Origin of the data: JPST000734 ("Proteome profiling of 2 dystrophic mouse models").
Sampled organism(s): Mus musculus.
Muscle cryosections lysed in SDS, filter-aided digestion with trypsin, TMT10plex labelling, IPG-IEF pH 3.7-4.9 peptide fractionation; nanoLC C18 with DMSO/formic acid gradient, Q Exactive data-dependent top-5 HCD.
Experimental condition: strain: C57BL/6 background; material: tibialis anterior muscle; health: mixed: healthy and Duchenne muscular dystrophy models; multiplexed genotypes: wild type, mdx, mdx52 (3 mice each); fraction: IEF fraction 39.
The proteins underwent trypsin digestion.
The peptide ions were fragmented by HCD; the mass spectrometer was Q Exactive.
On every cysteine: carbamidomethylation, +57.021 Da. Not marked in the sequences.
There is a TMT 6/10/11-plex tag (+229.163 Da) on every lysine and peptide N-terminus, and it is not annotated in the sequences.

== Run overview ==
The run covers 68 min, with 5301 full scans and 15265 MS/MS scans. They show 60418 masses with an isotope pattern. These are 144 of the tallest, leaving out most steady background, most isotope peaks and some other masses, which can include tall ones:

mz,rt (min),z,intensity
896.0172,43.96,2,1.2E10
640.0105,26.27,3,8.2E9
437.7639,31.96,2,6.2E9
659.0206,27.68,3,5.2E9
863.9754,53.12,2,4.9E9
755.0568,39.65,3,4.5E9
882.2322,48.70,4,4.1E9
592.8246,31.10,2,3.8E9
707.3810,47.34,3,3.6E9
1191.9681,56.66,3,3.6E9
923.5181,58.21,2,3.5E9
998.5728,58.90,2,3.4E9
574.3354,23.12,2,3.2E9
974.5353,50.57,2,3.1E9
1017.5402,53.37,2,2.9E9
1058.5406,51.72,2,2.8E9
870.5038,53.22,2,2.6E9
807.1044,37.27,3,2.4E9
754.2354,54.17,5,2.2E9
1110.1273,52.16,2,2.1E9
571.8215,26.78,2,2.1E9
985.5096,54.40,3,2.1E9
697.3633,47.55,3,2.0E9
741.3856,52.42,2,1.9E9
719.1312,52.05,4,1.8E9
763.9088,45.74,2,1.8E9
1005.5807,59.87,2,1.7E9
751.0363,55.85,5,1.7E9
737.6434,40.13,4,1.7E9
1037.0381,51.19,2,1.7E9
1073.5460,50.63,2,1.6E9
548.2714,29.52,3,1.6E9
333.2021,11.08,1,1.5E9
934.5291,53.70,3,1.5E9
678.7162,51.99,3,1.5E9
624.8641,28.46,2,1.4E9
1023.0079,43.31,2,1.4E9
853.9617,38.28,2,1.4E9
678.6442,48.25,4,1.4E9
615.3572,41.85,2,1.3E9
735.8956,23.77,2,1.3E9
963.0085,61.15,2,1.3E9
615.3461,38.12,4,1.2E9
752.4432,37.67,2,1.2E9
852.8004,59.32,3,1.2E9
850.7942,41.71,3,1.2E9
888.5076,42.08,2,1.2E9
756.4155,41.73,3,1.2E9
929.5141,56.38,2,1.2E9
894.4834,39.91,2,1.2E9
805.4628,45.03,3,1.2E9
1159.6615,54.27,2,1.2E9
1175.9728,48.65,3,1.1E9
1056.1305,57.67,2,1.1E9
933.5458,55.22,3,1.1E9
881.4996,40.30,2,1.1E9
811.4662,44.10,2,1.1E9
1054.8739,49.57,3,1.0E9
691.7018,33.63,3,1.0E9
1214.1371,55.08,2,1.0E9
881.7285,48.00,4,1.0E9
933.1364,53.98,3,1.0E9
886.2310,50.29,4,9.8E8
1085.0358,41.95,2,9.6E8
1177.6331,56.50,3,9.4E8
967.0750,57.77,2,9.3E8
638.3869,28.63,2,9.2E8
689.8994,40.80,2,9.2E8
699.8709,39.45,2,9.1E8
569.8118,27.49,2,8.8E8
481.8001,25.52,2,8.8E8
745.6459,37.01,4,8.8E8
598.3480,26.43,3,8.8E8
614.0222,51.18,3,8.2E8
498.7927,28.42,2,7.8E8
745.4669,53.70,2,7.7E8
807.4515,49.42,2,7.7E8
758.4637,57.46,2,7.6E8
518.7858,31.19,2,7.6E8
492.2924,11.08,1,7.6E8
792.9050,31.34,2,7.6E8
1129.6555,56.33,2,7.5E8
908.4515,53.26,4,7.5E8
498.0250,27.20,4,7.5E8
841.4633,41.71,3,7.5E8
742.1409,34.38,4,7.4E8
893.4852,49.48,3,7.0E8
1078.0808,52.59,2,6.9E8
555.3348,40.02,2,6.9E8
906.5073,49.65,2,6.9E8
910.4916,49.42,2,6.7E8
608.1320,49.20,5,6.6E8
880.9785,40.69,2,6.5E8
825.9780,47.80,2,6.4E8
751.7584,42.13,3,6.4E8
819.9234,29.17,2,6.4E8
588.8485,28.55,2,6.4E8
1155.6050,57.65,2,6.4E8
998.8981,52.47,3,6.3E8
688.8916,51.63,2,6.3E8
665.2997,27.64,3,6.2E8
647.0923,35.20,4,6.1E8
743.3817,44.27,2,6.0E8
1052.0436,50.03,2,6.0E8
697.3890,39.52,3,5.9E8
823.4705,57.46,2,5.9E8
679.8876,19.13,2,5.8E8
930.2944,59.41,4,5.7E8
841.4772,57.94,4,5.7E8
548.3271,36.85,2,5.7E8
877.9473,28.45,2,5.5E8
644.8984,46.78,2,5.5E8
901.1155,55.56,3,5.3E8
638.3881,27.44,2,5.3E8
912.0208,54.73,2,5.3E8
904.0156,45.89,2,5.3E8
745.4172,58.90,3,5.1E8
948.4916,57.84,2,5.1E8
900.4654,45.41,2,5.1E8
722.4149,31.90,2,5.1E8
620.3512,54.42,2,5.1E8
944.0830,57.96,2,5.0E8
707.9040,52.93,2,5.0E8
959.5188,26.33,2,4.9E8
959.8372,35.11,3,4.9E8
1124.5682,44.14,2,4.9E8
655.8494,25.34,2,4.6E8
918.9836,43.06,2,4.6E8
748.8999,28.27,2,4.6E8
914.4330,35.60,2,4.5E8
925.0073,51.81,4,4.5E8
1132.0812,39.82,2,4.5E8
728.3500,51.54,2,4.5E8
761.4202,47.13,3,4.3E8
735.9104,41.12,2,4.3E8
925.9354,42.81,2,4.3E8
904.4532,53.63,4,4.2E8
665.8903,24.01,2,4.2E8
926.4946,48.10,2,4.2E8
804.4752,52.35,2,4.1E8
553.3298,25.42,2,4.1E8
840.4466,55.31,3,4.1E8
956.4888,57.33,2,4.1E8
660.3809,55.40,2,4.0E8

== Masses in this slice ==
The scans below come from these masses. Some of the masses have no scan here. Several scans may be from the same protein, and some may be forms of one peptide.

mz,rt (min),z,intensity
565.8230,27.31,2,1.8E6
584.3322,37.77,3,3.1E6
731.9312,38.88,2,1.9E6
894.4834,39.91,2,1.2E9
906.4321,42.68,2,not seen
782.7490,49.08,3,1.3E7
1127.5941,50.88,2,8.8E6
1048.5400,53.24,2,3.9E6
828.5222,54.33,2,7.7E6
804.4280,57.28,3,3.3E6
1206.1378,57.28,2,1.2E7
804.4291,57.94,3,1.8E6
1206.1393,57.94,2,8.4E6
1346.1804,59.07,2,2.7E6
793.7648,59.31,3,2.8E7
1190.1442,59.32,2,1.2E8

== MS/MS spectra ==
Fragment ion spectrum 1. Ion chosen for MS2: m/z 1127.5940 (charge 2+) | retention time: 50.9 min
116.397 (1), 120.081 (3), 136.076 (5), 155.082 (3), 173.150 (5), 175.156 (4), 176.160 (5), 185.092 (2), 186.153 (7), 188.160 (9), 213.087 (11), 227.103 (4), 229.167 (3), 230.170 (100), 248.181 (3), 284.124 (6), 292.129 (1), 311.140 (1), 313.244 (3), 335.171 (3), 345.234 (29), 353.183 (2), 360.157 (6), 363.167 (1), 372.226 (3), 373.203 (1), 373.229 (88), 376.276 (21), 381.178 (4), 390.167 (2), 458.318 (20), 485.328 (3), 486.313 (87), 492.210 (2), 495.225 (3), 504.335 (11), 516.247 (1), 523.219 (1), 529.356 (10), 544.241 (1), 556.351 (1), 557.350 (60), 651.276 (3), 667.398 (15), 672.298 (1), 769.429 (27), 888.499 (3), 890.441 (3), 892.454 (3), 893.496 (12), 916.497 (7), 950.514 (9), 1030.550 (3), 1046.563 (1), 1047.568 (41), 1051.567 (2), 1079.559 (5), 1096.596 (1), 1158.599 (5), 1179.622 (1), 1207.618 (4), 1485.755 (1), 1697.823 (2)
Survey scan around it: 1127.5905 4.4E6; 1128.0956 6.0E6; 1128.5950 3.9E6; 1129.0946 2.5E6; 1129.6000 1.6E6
Match: E(+14.02)LAPDFYQPGPEYQK, fairly high, 90%
Interpreted peaks:
  120.081 immonium F
  136.076 immonium Y
  155.082 internal PG
  185.092 internal PD-CO
  213.087 internal PD
  227.103 internal PE
  230.170 cleaved tag
  284.124 internal APD
  292.129 internal YQ
  311.140 internal FY
  345.234 a1
  360.157 internal PDF
  373.229 b1
  376.276 y1
  381.178 internal PGPE
  390.167 internal PEY
  458.318 a2
  486.313 b2
  504.335 y2
  523.219 internal PDFY
  529.356 a3
  544.241 internal PGPEY
  557.350 b3
  651.276 internal PDFYQ
  667.398 y3
  672.298 internal PGPEYQ
  769.429 b5
  888.499 a6
  893.496 y5
  916.497 b6
  950.514 y6
  1030.550 y7-NH3
  1047.568 y7
  1051.567 a7
  1079.559 b7
  1158.599 y8-NH3
  1179.622 a8
  1207.618 b8
  1485.755 y10
  1697.823 y12

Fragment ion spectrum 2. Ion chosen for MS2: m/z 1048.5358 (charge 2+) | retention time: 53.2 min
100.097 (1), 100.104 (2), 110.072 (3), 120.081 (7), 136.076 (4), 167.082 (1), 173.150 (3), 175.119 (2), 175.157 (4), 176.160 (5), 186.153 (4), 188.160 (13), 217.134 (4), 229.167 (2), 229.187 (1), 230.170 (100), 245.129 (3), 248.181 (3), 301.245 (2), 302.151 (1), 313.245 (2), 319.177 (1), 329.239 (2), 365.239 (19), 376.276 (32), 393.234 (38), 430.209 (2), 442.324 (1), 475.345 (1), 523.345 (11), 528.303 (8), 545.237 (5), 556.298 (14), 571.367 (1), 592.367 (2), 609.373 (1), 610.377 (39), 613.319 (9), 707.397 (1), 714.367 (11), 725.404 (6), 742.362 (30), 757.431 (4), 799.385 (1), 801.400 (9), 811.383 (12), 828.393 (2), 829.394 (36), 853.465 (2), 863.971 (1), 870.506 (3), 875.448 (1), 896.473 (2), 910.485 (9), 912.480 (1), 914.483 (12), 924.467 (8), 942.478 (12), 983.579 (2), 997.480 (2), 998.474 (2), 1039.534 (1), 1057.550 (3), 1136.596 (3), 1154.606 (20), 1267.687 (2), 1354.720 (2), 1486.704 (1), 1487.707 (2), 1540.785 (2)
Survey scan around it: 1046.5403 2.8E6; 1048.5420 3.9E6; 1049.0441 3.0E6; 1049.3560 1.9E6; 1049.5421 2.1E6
Match: YYGESLPFGQDSFK, fairly high, 90%
Interpreted peaks:
  120.081 immonium F
  136.076 immonium Y
  217.134 internal PF-CO
  230.170 cleaved tag
  245.129 internal PF
  302.151 internal PFG
  365.239 a1
  376.276 y1
  393.234 b1
  430.209 internal PFGQ
  523.345 y2
  528.303 a2
  545.237 internal PFGQD
  556.298 b2
  592.367 y3-H2O
  610.377 y3
  613.319 b3
  707.397 y4-H2O
  714.367 a4
  725.404 y4
  742.362 b4
  801.400 a5
  811.383 b5-H2O
  829.394 b5
  853.465 y5
  910.485 y6
  914.483 a6
  924.467 b6-H2O
  942.478 b6
  1039.534 b7
  1057.550 y7
  1136.596 y8-H2O
  1154.606 y8
  1267.687 y9
  1354.720 y10
  1486.704 b11
  1487.707 b11 isotope
  1540.785 y12

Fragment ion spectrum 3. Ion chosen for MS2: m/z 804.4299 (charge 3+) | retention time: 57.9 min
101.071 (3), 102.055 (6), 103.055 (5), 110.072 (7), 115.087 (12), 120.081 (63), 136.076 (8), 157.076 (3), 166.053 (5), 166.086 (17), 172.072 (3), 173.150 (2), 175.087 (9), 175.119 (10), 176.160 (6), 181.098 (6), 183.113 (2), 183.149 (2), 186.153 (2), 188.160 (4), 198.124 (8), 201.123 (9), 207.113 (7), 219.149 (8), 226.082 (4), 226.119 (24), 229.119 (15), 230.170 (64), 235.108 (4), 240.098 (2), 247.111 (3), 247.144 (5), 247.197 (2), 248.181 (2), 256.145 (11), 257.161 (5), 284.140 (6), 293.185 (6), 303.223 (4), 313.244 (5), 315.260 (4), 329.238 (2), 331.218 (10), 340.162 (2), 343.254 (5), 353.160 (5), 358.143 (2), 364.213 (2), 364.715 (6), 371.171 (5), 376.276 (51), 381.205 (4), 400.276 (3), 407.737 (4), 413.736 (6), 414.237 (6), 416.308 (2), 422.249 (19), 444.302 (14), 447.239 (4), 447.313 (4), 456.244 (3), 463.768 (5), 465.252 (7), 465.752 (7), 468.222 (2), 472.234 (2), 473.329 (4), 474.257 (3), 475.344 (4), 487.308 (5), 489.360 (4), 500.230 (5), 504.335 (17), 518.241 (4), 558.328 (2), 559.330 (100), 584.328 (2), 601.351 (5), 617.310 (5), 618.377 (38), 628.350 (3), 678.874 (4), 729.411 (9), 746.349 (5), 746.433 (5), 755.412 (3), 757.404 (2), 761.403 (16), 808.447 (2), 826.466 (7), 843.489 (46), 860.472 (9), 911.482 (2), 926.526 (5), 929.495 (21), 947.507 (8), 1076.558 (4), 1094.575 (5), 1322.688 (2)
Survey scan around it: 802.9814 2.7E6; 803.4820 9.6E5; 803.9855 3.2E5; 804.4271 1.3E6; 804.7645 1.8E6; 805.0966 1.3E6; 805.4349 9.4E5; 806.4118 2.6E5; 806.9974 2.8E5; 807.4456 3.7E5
Match: TIDW(+15.99)VSFVEVM(+15.99)PQNQK, fairly high, 90%
Interpreted peaks:
  101.071 immonium Q
  102.055 immonium E
  120.081 immonium F
  198.124 internal PQ-CO
  201.123 internal ID-CO
  207.113 internal SF-CO
  219.149 internal FV-CO
  226.119 internal PQ
  229.119 internal ID
  230.170 cleaved tag
  235.108 internal SF
  247.111 internal VM(+15.99)
  247.144 internal FV
  303.223 a1
  331.218 b1
  340.162 internal PQN
  371.171 internal QNQ
  376.276 y1
  413.736 y5-NH3++
  414.237 y5-NH3++ isotope
  416.308 a2
  422.249 y5++
  444.302 b2
  468.222 internal PQNQ
  487.308 y2-NH3
  504.335 y2
  559.330 b3
  601.351 y3-NH3
  618.377 y3
  729.411 y4-NH3
  746.433 y4
  761.403 b4
  826.466 y5-NH3
  843.489 y5
  860.472 b5
  926.526 y6-CH4SO
  929.495 b6-H2O
  947.507 b6
  1076.558 b7-H2O
  1094.575 b7
  1322.688 b9

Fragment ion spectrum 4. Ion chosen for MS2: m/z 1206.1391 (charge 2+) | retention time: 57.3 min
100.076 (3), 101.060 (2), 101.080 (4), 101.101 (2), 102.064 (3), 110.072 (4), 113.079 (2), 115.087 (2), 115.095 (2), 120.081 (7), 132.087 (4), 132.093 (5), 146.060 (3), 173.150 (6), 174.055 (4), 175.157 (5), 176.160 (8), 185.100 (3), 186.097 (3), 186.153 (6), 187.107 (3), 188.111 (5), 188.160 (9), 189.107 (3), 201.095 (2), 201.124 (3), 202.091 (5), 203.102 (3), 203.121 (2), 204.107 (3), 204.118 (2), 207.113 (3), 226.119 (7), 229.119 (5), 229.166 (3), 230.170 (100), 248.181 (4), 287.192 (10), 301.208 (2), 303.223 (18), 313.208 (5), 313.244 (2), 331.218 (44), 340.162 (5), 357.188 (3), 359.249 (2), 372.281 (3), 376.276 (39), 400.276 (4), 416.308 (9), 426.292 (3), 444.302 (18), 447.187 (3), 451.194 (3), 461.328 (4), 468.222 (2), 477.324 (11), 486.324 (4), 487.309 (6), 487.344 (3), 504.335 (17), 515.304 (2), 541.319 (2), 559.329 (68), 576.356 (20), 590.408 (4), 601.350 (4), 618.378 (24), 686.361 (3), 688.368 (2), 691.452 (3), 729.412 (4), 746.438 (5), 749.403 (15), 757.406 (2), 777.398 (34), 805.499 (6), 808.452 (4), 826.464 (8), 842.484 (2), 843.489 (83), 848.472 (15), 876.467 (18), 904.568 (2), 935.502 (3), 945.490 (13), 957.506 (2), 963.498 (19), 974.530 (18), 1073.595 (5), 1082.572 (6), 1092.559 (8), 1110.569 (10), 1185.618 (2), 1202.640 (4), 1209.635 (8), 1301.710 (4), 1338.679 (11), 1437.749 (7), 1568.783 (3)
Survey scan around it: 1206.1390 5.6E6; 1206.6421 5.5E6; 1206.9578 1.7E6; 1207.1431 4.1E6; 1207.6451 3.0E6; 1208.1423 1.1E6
The same neutral mass as scan 3, at another charge. A modification may sit on another residue here, which would move the fragments between the two sites. The peaks in common include scan 3's b1, b2, b3, y1, y2, y3, y4 and y5.
Match: TIDW(+31.99)VSFVEVMPQNQK, fairly high, 90%
Interpreted peaks:
  120.081 immonium F
  187.107 internal VS
  201.124 internal ID-CO
  226.119 internal PQ
  229.119 internal ID
  230.170 cleaved tag
  303.223 a1
  331.218 b1
  340.162 internal PQN
  359.249 y1-NH3
  376.276 y1
  416.308 a2
  426.292 b2-H2O
  444.302 b2
  447.187 internal IDW(+31.99)
  468.222 internal PQNQ
  486.324 y2-H2O
  487.309 y2-NH3
  504.335 y2
  541.319 b3-H2O
  559.329 b3
  601.350 y3-NH3
  618.378 y3
  729.412 y4-NH3
  746.438 y4
  749.403 a4
  777.398 b4
  826.464 y5-NH3
  843.489 y5
  848.472 a5
  876.467 b5
  935.502 a6
  945.490 b6-H2O
  957.506 y6-NH3
  963.498 b6
  974.530 y6
  1073.595 y7
  1082.572 a7
  1092.559 b7-H2O
  1110.569 b7
  1185.618 y8-NH3
  1202.640 y8
  1209.635 b8
  1301.710 y9
  1338.679 b9
  1437.749 b10
  1568.783 b11

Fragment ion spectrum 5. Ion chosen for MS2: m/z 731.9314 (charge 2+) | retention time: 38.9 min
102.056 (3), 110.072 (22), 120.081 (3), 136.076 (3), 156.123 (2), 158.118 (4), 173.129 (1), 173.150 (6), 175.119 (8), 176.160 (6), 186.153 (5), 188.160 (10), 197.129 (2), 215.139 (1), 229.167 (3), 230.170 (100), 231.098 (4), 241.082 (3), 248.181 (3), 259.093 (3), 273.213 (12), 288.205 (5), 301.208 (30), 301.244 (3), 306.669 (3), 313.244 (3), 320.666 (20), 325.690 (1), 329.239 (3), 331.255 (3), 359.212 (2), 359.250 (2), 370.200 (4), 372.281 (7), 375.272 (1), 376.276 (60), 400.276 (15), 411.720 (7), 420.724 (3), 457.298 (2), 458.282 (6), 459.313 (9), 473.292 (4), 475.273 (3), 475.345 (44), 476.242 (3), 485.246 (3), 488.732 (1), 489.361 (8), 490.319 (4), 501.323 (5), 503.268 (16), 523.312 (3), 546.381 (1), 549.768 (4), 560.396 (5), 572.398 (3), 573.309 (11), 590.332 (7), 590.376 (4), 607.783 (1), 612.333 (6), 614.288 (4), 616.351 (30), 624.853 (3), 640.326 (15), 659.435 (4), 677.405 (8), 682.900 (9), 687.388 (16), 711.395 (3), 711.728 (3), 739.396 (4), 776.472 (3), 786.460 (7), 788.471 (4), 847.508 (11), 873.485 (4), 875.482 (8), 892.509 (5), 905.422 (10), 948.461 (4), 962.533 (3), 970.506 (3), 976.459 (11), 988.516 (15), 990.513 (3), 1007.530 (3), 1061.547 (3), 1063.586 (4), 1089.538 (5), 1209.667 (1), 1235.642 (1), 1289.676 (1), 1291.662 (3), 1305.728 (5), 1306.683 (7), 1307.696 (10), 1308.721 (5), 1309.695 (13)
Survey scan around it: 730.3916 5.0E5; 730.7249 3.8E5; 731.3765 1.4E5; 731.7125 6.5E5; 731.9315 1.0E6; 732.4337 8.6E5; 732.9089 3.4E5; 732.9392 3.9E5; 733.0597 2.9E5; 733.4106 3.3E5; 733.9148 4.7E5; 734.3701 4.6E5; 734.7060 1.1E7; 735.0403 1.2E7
Match: AVTDAVSDVK, high, 99%
Interpreted peaks:
  230.170 cleaved tag
  273.213 a1
  301.208 b1
  359.250 y1-NH3
  372.281 a2
  376.276 y1
  400.276 b2
  475.345 y2
  501.323 b3
  590.376 y3
  616.351 b4
  677.405 y4
  687.388 b5
  776.472 y5
  786.460 b6
  847.508 y6
  873.485 b7
  962.533 y7
  970.506 b8-H2O
  988.516 b8
  1063.586 y8

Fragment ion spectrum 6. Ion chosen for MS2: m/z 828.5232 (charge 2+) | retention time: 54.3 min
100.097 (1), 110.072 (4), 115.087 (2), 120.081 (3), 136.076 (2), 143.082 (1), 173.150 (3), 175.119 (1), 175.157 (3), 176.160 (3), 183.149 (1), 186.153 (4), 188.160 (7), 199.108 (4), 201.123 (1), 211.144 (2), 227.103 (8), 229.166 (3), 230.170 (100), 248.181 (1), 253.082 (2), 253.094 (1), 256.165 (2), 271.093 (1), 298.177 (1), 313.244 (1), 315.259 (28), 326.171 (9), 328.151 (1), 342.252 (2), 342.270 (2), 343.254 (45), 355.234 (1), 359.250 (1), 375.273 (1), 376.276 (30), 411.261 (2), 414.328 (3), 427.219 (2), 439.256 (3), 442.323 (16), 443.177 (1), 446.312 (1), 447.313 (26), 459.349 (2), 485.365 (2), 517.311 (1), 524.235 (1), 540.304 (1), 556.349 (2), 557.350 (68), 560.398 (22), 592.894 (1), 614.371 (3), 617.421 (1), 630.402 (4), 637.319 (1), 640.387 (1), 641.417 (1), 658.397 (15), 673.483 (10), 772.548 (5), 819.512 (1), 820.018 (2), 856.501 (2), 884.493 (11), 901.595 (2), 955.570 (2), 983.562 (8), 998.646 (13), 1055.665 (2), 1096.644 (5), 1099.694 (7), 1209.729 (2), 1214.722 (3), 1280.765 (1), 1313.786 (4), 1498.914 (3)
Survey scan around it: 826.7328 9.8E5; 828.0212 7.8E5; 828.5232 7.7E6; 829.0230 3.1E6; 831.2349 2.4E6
Match: IVDTPEVILAK, high, 99%
Interpreted peaks:
  199.108 internal TP
  227.103 internal PE
  230.170 cleaved tag
  315.259 a1
  326.171 internal PEV
  328.151 internal TPE
  343.254 b1
  359.250 y1-NH3
  376.276 y1
  414.328 a2
  427.219 internal TPEV
  439.256 internal PEVI
  442.323 b2
  443.177 internal DTPE
  447.313 y2
  557.350 b3
  560.398 y3
  630.402 a4
  640.387 b4-H2O
  658.397 b4
  673.483 y4
  772.548 y5
  819.512 precursor-H2O++
  820.018 precursor-H2O++ isotope
  856.501 a6
  884.493 b6
  901.595 y6
  955.570 a7
  983.562 b7
  998.646 y7
  1096.644 b8
  1099.694 y8
  1209.729 b9
  1214.722 y9
  1280.765 b10
  1313.786 y10

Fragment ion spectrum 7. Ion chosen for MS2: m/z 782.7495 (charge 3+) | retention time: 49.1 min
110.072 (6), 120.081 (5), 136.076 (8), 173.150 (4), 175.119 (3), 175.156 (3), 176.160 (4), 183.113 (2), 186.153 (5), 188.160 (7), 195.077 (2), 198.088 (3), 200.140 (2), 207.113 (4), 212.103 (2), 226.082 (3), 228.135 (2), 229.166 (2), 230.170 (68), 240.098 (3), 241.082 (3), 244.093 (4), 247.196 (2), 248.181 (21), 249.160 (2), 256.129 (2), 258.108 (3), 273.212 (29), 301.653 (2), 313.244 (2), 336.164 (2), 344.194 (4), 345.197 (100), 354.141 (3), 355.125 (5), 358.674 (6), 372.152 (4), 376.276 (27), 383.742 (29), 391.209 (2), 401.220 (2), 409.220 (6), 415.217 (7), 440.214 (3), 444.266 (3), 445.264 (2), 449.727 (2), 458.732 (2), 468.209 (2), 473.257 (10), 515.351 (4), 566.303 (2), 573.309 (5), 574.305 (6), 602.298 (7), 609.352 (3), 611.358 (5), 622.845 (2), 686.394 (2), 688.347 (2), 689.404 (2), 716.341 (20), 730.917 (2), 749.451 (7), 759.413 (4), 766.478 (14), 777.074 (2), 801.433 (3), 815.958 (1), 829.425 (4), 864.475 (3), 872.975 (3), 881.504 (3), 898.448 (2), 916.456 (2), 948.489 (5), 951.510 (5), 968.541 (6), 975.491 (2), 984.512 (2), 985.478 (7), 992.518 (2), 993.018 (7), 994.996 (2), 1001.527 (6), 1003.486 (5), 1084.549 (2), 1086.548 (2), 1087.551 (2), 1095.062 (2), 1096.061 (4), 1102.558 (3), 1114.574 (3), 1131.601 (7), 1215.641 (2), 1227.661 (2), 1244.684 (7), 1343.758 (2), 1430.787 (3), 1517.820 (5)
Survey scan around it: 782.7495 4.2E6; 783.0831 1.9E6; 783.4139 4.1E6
Match: N(+0.98)QENISSVLYSDSFRK, high, 99%
Interpreted peaks:
  120.081 immonium F
  136.076 immonium Y
  200.140 internal NI-CO
  226.082 internal EN-H2O
  228.135 internal NI
  230.170 cleaved tag
  240.098 internal QE-H2O
  244.093 internal EN
  258.108 internal QE
  345.197 b1
  354.141 internal QEN-H2O
  372.152 internal QEN
  376.276 y1
  383.742 y4++
  391.209 internal SFR
  445.264 a2
  473.257 b2
  515.351 y2-NH3
  566.303 y7++
  574.305 a3
  602.298 b3
  622.845 y8++
  688.347 a4
  716.341 b4
  749.451 y4-NH3
  759.413 y11++
  766.478 y4
  777.074 precursor-NH3+++
  801.433 a5
  815.958 y12++
  829.425 b5
  864.475 y5-NH3
  872.975 y13++
  881.504 y5
  898.448 b6-H2O
  916.456 b6
  951.510 y6-NH3
  968.541 y6
  975.491 a7
  985.478 b7-H2O
  992.518 y15-H2O++
  993.018 y15-NH3++
  1001.527 y15++
  1003.486 b7
  1084.549 b8-H2O
  1102.558 b8
  1114.574 y7-NH3
  1131.601 y7
  1215.641 b9
  1227.661 y8-NH3
  1244.684 y8
  1343.758 y9
  1430.787 y10
  1517.820 y11

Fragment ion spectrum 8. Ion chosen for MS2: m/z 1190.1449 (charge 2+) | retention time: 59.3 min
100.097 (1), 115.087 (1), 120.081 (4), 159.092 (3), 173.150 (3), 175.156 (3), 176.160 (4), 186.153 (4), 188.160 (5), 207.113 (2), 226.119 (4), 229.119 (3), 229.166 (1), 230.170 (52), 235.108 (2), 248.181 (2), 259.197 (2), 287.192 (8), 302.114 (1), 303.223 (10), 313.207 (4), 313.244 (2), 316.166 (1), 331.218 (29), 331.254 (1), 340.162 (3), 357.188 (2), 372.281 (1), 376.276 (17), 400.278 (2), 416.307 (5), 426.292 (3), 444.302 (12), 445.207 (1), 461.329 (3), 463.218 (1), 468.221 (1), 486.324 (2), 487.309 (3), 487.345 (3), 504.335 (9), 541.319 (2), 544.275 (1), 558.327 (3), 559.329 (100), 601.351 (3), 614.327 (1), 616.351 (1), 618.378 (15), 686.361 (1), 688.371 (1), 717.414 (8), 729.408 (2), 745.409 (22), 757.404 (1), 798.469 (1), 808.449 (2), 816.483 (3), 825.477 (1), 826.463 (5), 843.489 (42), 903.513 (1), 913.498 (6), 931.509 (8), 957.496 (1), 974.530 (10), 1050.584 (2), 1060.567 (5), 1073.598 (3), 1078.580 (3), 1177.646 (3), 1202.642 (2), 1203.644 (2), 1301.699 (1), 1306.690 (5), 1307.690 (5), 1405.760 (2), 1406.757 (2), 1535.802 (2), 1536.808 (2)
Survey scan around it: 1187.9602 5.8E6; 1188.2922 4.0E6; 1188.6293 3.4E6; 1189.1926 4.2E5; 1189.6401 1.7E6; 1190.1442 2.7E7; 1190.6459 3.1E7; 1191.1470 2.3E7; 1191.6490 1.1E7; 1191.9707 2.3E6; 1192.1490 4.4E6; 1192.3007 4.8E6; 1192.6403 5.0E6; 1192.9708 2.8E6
Compared with scan 4, the neutral mass is about 31.99 Da lighter. Recurring here: scan 4's y1, y2, y3, y5, y6, y7, y8 and y9. Shifted by that mass: that scan's b4 to 745.409, b6 to 931.509, b7 to 1078.580, b8 to 1177.646, b9 to 1306.690.
Match: TIDWVSFVEVMPQNQK, high, 99%
Interpreted peaks:
  120.081 immonium F
  159.092 immonium W
  207.113 internal SF-CO
  226.119 internal PQ
  229.119 internal ID
  230.170 cleaved tag
  235.108 internal SF
  302.114 internal DW
  303.223 a1
  331.218 b1
  340.162 internal PQN
  376.276 y1
  416.307 a2
  426.292 b2-H2O
  444.302 b2
  463.218 internal SFVE
  468.221 internal PQNQ
  486.324 y2-H2O
  487.309 y2-NH3
  504.335 y2
  541.319 b3-H2O
  559.329 b3
  601.351 y3-NH3
  618.378 y3
  717.414 a4
  729.408 y4-NH3
  745.409 b4
  826.463 b5-H2O
  843.489 y5
  903.513 a6
  913.498 b6-H2O
  931.509 b6
  957.496 y6-NH3
  974.530 y6
  1050.584 a7
  1060.567 b7-H2O
  1073.598 y7
  1078.580 b7
  1177.646 b8
  1202.642 y8
  1203.644 y8 isotope
  1301.699 y9
  1306.690 b9
  1307.690 b9 isotope
  1405.760 b10
  1406.757 b10 isotope
  1535.802 y11
  1536.808 b11

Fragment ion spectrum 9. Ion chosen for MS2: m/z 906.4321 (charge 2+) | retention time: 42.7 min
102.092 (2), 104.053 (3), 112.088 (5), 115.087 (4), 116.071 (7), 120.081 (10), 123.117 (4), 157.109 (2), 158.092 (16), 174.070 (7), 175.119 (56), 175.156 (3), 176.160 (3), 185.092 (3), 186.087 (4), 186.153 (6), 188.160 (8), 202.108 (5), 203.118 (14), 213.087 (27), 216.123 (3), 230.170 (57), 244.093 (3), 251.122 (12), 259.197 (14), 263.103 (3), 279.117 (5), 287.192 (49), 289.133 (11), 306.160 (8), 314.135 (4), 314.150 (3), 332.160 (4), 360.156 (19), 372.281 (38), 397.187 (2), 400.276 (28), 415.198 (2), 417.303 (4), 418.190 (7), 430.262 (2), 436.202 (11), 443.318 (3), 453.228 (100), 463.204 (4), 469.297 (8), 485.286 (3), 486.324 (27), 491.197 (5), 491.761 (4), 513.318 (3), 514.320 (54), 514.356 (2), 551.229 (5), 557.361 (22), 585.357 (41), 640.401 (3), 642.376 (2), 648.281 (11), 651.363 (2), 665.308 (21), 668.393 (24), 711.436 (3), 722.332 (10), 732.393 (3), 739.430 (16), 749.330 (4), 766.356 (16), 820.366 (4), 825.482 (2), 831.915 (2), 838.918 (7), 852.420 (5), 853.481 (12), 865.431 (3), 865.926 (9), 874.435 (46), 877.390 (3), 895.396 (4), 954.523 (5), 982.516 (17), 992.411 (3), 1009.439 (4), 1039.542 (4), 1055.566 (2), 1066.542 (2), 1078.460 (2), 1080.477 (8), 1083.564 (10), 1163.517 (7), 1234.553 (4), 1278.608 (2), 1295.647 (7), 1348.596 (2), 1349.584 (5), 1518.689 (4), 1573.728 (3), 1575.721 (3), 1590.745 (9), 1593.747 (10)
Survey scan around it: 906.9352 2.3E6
Match: GLNAM(+15.99)ANETPDFMR, high, 99%
Interpreted peaks:
  104.053 immonium M
  112.088 immonium R-NH3
  120.081 immonium F
  157.109 y1-H2O
  158.092 y1-NH3
  175.119 y1
  185.092 internal PD-CO
  186.087 internal NA
  213.087 internal PD
  230.170 cleaved tag
  244.093 internal NE
  251.122 internal FM-CO
  259.197 a1
  263.103 internal DF
  279.117 internal FM
  287.192 b1
  289.133 y2-NH3
  306.160 y2
  314.135 internal TPD
  360.156 internal PDF
  372.281 a2
  400.276 b2
  436.202 y3-NH3
  453.228 y3
  486.324 a3
  491.197 internal PDFM
  514.320 b3
  551.229 y4-NH3
  557.361 a4
  585.357 b4
  648.281 y5-NH3
  665.308 y5
  668.393 b5-CH4SO
  732.393 b5
  739.430 b6-CH4SO
  749.330 y6-NH3
  766.356 y6
  874.435 precursor-CH4SO++
  877.390 y7-H2O
  895.396 y7
  982.516 b8-CH4SO
  992.411 y8-NH3
  1009.439 y8
  1080.477 y9
  1083.564 b9-CH4SO
  1163.517 y10-CH4SO
  1234.553 y11-CH4SO
  1295.647 b11-CH4SO
  1348.596 y12-CH4SO

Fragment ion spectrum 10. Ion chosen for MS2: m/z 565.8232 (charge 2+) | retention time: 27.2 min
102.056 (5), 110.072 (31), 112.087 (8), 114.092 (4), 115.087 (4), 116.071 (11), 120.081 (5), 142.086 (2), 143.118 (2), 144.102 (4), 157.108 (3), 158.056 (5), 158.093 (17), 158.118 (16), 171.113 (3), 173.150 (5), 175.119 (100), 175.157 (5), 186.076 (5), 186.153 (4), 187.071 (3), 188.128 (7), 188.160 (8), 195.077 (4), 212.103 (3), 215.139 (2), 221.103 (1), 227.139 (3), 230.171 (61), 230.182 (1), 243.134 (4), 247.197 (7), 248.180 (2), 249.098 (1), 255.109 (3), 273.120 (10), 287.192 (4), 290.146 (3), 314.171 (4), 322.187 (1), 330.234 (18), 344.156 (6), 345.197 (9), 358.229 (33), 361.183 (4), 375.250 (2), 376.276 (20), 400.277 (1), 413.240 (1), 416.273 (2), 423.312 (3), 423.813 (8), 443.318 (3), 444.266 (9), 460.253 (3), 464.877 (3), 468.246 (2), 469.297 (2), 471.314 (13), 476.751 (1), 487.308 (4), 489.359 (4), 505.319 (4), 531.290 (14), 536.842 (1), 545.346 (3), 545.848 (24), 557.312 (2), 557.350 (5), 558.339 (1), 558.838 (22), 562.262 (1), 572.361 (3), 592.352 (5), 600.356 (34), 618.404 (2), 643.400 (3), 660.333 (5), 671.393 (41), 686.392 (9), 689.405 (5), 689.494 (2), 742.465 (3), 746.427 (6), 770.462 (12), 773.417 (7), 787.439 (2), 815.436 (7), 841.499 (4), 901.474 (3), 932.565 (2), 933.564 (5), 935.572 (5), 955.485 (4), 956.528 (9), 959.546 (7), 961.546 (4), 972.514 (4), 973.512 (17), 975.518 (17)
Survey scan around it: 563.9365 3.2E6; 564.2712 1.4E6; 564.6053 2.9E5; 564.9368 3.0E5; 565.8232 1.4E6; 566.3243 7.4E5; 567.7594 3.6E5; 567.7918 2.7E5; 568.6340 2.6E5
Match: QLEAVADR, high, 99%
Interpreted peaks:
  102.056 immonium E
  112.087 immonium R-NH3
  143.118 internal AV-CO
  157.108 y1-H2O
  158.093 y1-NH3
  171.113 internal AV
  175.119 y1
  187.071 internal AD
  215.139 internal LE-CO
  230.171 cleaved tag
  243.134 internal LE
  273.120 y2-NH3
  290.146 y2
  314.171 internal LEA
  330.234 a1
  344.156 y3-NH3
  358.229 b1
  361.183 y3
  413.240 internal LEAV
  443.318 a2
  460.253 y4
  471.314 b2
  531.290 y5
  557.312 precursor-NH3++
  572.361 a3
  600.356 b3
  643.400 a4
  660.333 y6
  671.393 b4
  742.465 a5
  770.462 b5
  773.417 y7
  841.499 b6
  956.528 b7

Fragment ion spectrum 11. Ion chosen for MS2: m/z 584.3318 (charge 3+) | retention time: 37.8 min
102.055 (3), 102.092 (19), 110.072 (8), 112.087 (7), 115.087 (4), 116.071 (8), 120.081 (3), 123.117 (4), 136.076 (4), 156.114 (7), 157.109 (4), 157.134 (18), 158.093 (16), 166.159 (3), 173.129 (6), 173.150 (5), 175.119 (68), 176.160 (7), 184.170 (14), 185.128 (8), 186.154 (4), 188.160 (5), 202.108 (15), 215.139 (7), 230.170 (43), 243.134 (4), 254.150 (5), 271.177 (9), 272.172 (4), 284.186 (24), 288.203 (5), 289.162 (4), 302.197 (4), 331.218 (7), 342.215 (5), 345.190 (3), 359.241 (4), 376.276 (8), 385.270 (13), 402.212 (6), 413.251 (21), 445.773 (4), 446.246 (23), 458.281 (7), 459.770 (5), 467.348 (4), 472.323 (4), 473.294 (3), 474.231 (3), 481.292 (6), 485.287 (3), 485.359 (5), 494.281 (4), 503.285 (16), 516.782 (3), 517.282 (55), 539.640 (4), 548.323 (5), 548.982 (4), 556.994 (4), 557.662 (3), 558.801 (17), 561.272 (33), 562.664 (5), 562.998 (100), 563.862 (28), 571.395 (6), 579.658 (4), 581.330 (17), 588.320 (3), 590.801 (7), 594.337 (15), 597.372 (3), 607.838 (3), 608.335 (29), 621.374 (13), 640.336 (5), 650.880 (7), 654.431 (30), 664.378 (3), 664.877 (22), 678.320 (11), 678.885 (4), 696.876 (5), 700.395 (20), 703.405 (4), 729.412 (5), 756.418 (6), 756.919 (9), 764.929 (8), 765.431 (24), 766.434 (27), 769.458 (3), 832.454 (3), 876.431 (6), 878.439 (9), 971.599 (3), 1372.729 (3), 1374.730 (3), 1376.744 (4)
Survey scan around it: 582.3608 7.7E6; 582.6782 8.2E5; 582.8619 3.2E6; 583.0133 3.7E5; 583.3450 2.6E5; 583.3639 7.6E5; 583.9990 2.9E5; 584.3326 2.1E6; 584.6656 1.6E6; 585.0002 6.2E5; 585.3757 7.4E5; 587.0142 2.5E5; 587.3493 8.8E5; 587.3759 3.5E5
Match: TDDKDM(+15.99)VLALR, high, 99%
Interpreted peaks:
  112.087 immonium R-NH3
  157.109 y1-H2O
  158.093 y1-NH3
  175.119 y1
  230.170 cleaved tag
  271.177 y2-NH3
  288.203 y2
  331.218 b1
  342.215 y3-NH3
  359.241 y3
  446.246 b2
  459.770 b4++
  472.323 y4
  517.282 b5++
  561.272 b3
  562.998 precursor-CH4SO+++
  571.395 y5
  588.320 internal DDK
  590.801 b6++
  640.336 b7++
  654.431 y6-CH4SO
  696.876 b8++
  769.458 y7-CH4SO
  1374.730 b8-H2O

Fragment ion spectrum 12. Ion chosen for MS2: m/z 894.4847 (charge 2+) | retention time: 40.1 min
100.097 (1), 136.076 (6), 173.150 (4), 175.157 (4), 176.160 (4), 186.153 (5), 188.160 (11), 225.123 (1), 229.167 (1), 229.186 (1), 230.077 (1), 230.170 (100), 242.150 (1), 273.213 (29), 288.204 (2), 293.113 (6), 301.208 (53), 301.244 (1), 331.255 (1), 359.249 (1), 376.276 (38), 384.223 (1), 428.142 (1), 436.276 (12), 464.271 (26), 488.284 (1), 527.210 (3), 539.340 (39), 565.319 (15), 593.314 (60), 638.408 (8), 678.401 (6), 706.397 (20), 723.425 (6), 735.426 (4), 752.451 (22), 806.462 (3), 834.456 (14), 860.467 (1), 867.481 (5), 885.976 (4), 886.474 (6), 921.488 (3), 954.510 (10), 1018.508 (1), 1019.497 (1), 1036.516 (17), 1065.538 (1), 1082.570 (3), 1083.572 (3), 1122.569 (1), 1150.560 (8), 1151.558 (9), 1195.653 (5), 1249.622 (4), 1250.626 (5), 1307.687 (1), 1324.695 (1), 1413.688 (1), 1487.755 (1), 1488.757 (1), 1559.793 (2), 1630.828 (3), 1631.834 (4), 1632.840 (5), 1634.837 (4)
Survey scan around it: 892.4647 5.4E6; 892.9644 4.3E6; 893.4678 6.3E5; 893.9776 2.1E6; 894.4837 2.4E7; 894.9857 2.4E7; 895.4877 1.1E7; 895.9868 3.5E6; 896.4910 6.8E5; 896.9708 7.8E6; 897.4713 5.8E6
Match: AYELQSDNVYK, high, 99%
Interpreted peaks:
  136.076 immonium Y
  230.077 internal DN
  230.170 cleaved tag
  242.150 internal LQ
  273.213 a1
  293.113 internal YE
  301.208 b1
  359.249 y1-NH3
  376.276 y1
  436.276 a2
  464.271 b2
  539.340 y2
  565.319 a3
  593.314 b3
  638.408 y3
  678.401 a4
  706.397 b4
  735.426 y4-NH3
  752.451 y4
  806.462 a5
  834.456 b5
  867.481 y5
  885.976 precursor-NH3++
  886.474 precursor-NH3++ isotope
  921.488 b6
  954.510 y6
  1018.508 b7-H2O
  1019.497 b7-NH3
  1036.516 b7
  1065.538 y7-NH3
  1082.570 y7
  1083.572 y7 isotope
  1122.569 a8
  1150.560 b8
  1151.558 b8 isotope
  1195.653 y8
  1249.622 b9
  1250.626 b9 isotope
  1324.695 y9
  1487.755 y10
  1488.757 y10 isotope

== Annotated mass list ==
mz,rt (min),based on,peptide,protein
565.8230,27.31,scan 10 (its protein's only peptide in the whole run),QLEAVADR,Coq6 (rests on one peptide)
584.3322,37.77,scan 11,TDDKDM(+15.99)VLALR,Neb
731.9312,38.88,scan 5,AVTDAVSDVK,Neb
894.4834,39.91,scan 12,AYELQSDNVYK,Neb
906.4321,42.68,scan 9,GLNAM(+15.99)ANETPDFMR,Neb
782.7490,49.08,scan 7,N(+0.98)QENISSVLYSDSFRK,Neb
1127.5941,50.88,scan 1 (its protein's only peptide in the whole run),E(+14.02)LAPDFYQPGPEYQK,Jph2 (rests on one peptide)
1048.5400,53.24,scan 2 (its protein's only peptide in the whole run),YYGESLPFGQDSFK,Prcp (rests on one peptide)
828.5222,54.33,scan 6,IVDTPEVILAK,Neb
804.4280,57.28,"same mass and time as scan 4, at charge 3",TIDW(+31.99)VSFVEVMPQNQK,Atp5pd
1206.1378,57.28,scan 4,TIDW(+31.99)VSFVEVMPQNQK,Atp5pd
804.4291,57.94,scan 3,TIDW(+15.99)VSFVEVM(+15.99)PQNQK,Atp5pd
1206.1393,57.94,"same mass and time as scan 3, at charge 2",TIDW(+15.99)VSFVEVM(+15.99)PQNQK,Atp5pd
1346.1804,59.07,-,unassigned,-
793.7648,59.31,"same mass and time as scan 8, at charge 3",TIDWVSFVEVMPQNQK,Atp5pd
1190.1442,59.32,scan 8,TIDWVSFVEVMPQNQK,Atp5pd

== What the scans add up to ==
- Scans 5, 6, 7, 9, 11 and 12: 6 peptides of Nebulin (Neb, A0A571BF58). These scans cover residues 4342-4352, 4398-4408, 6050-6059, 6356-6366, 6782-6795 and 7245-7260 of its 7523 residues.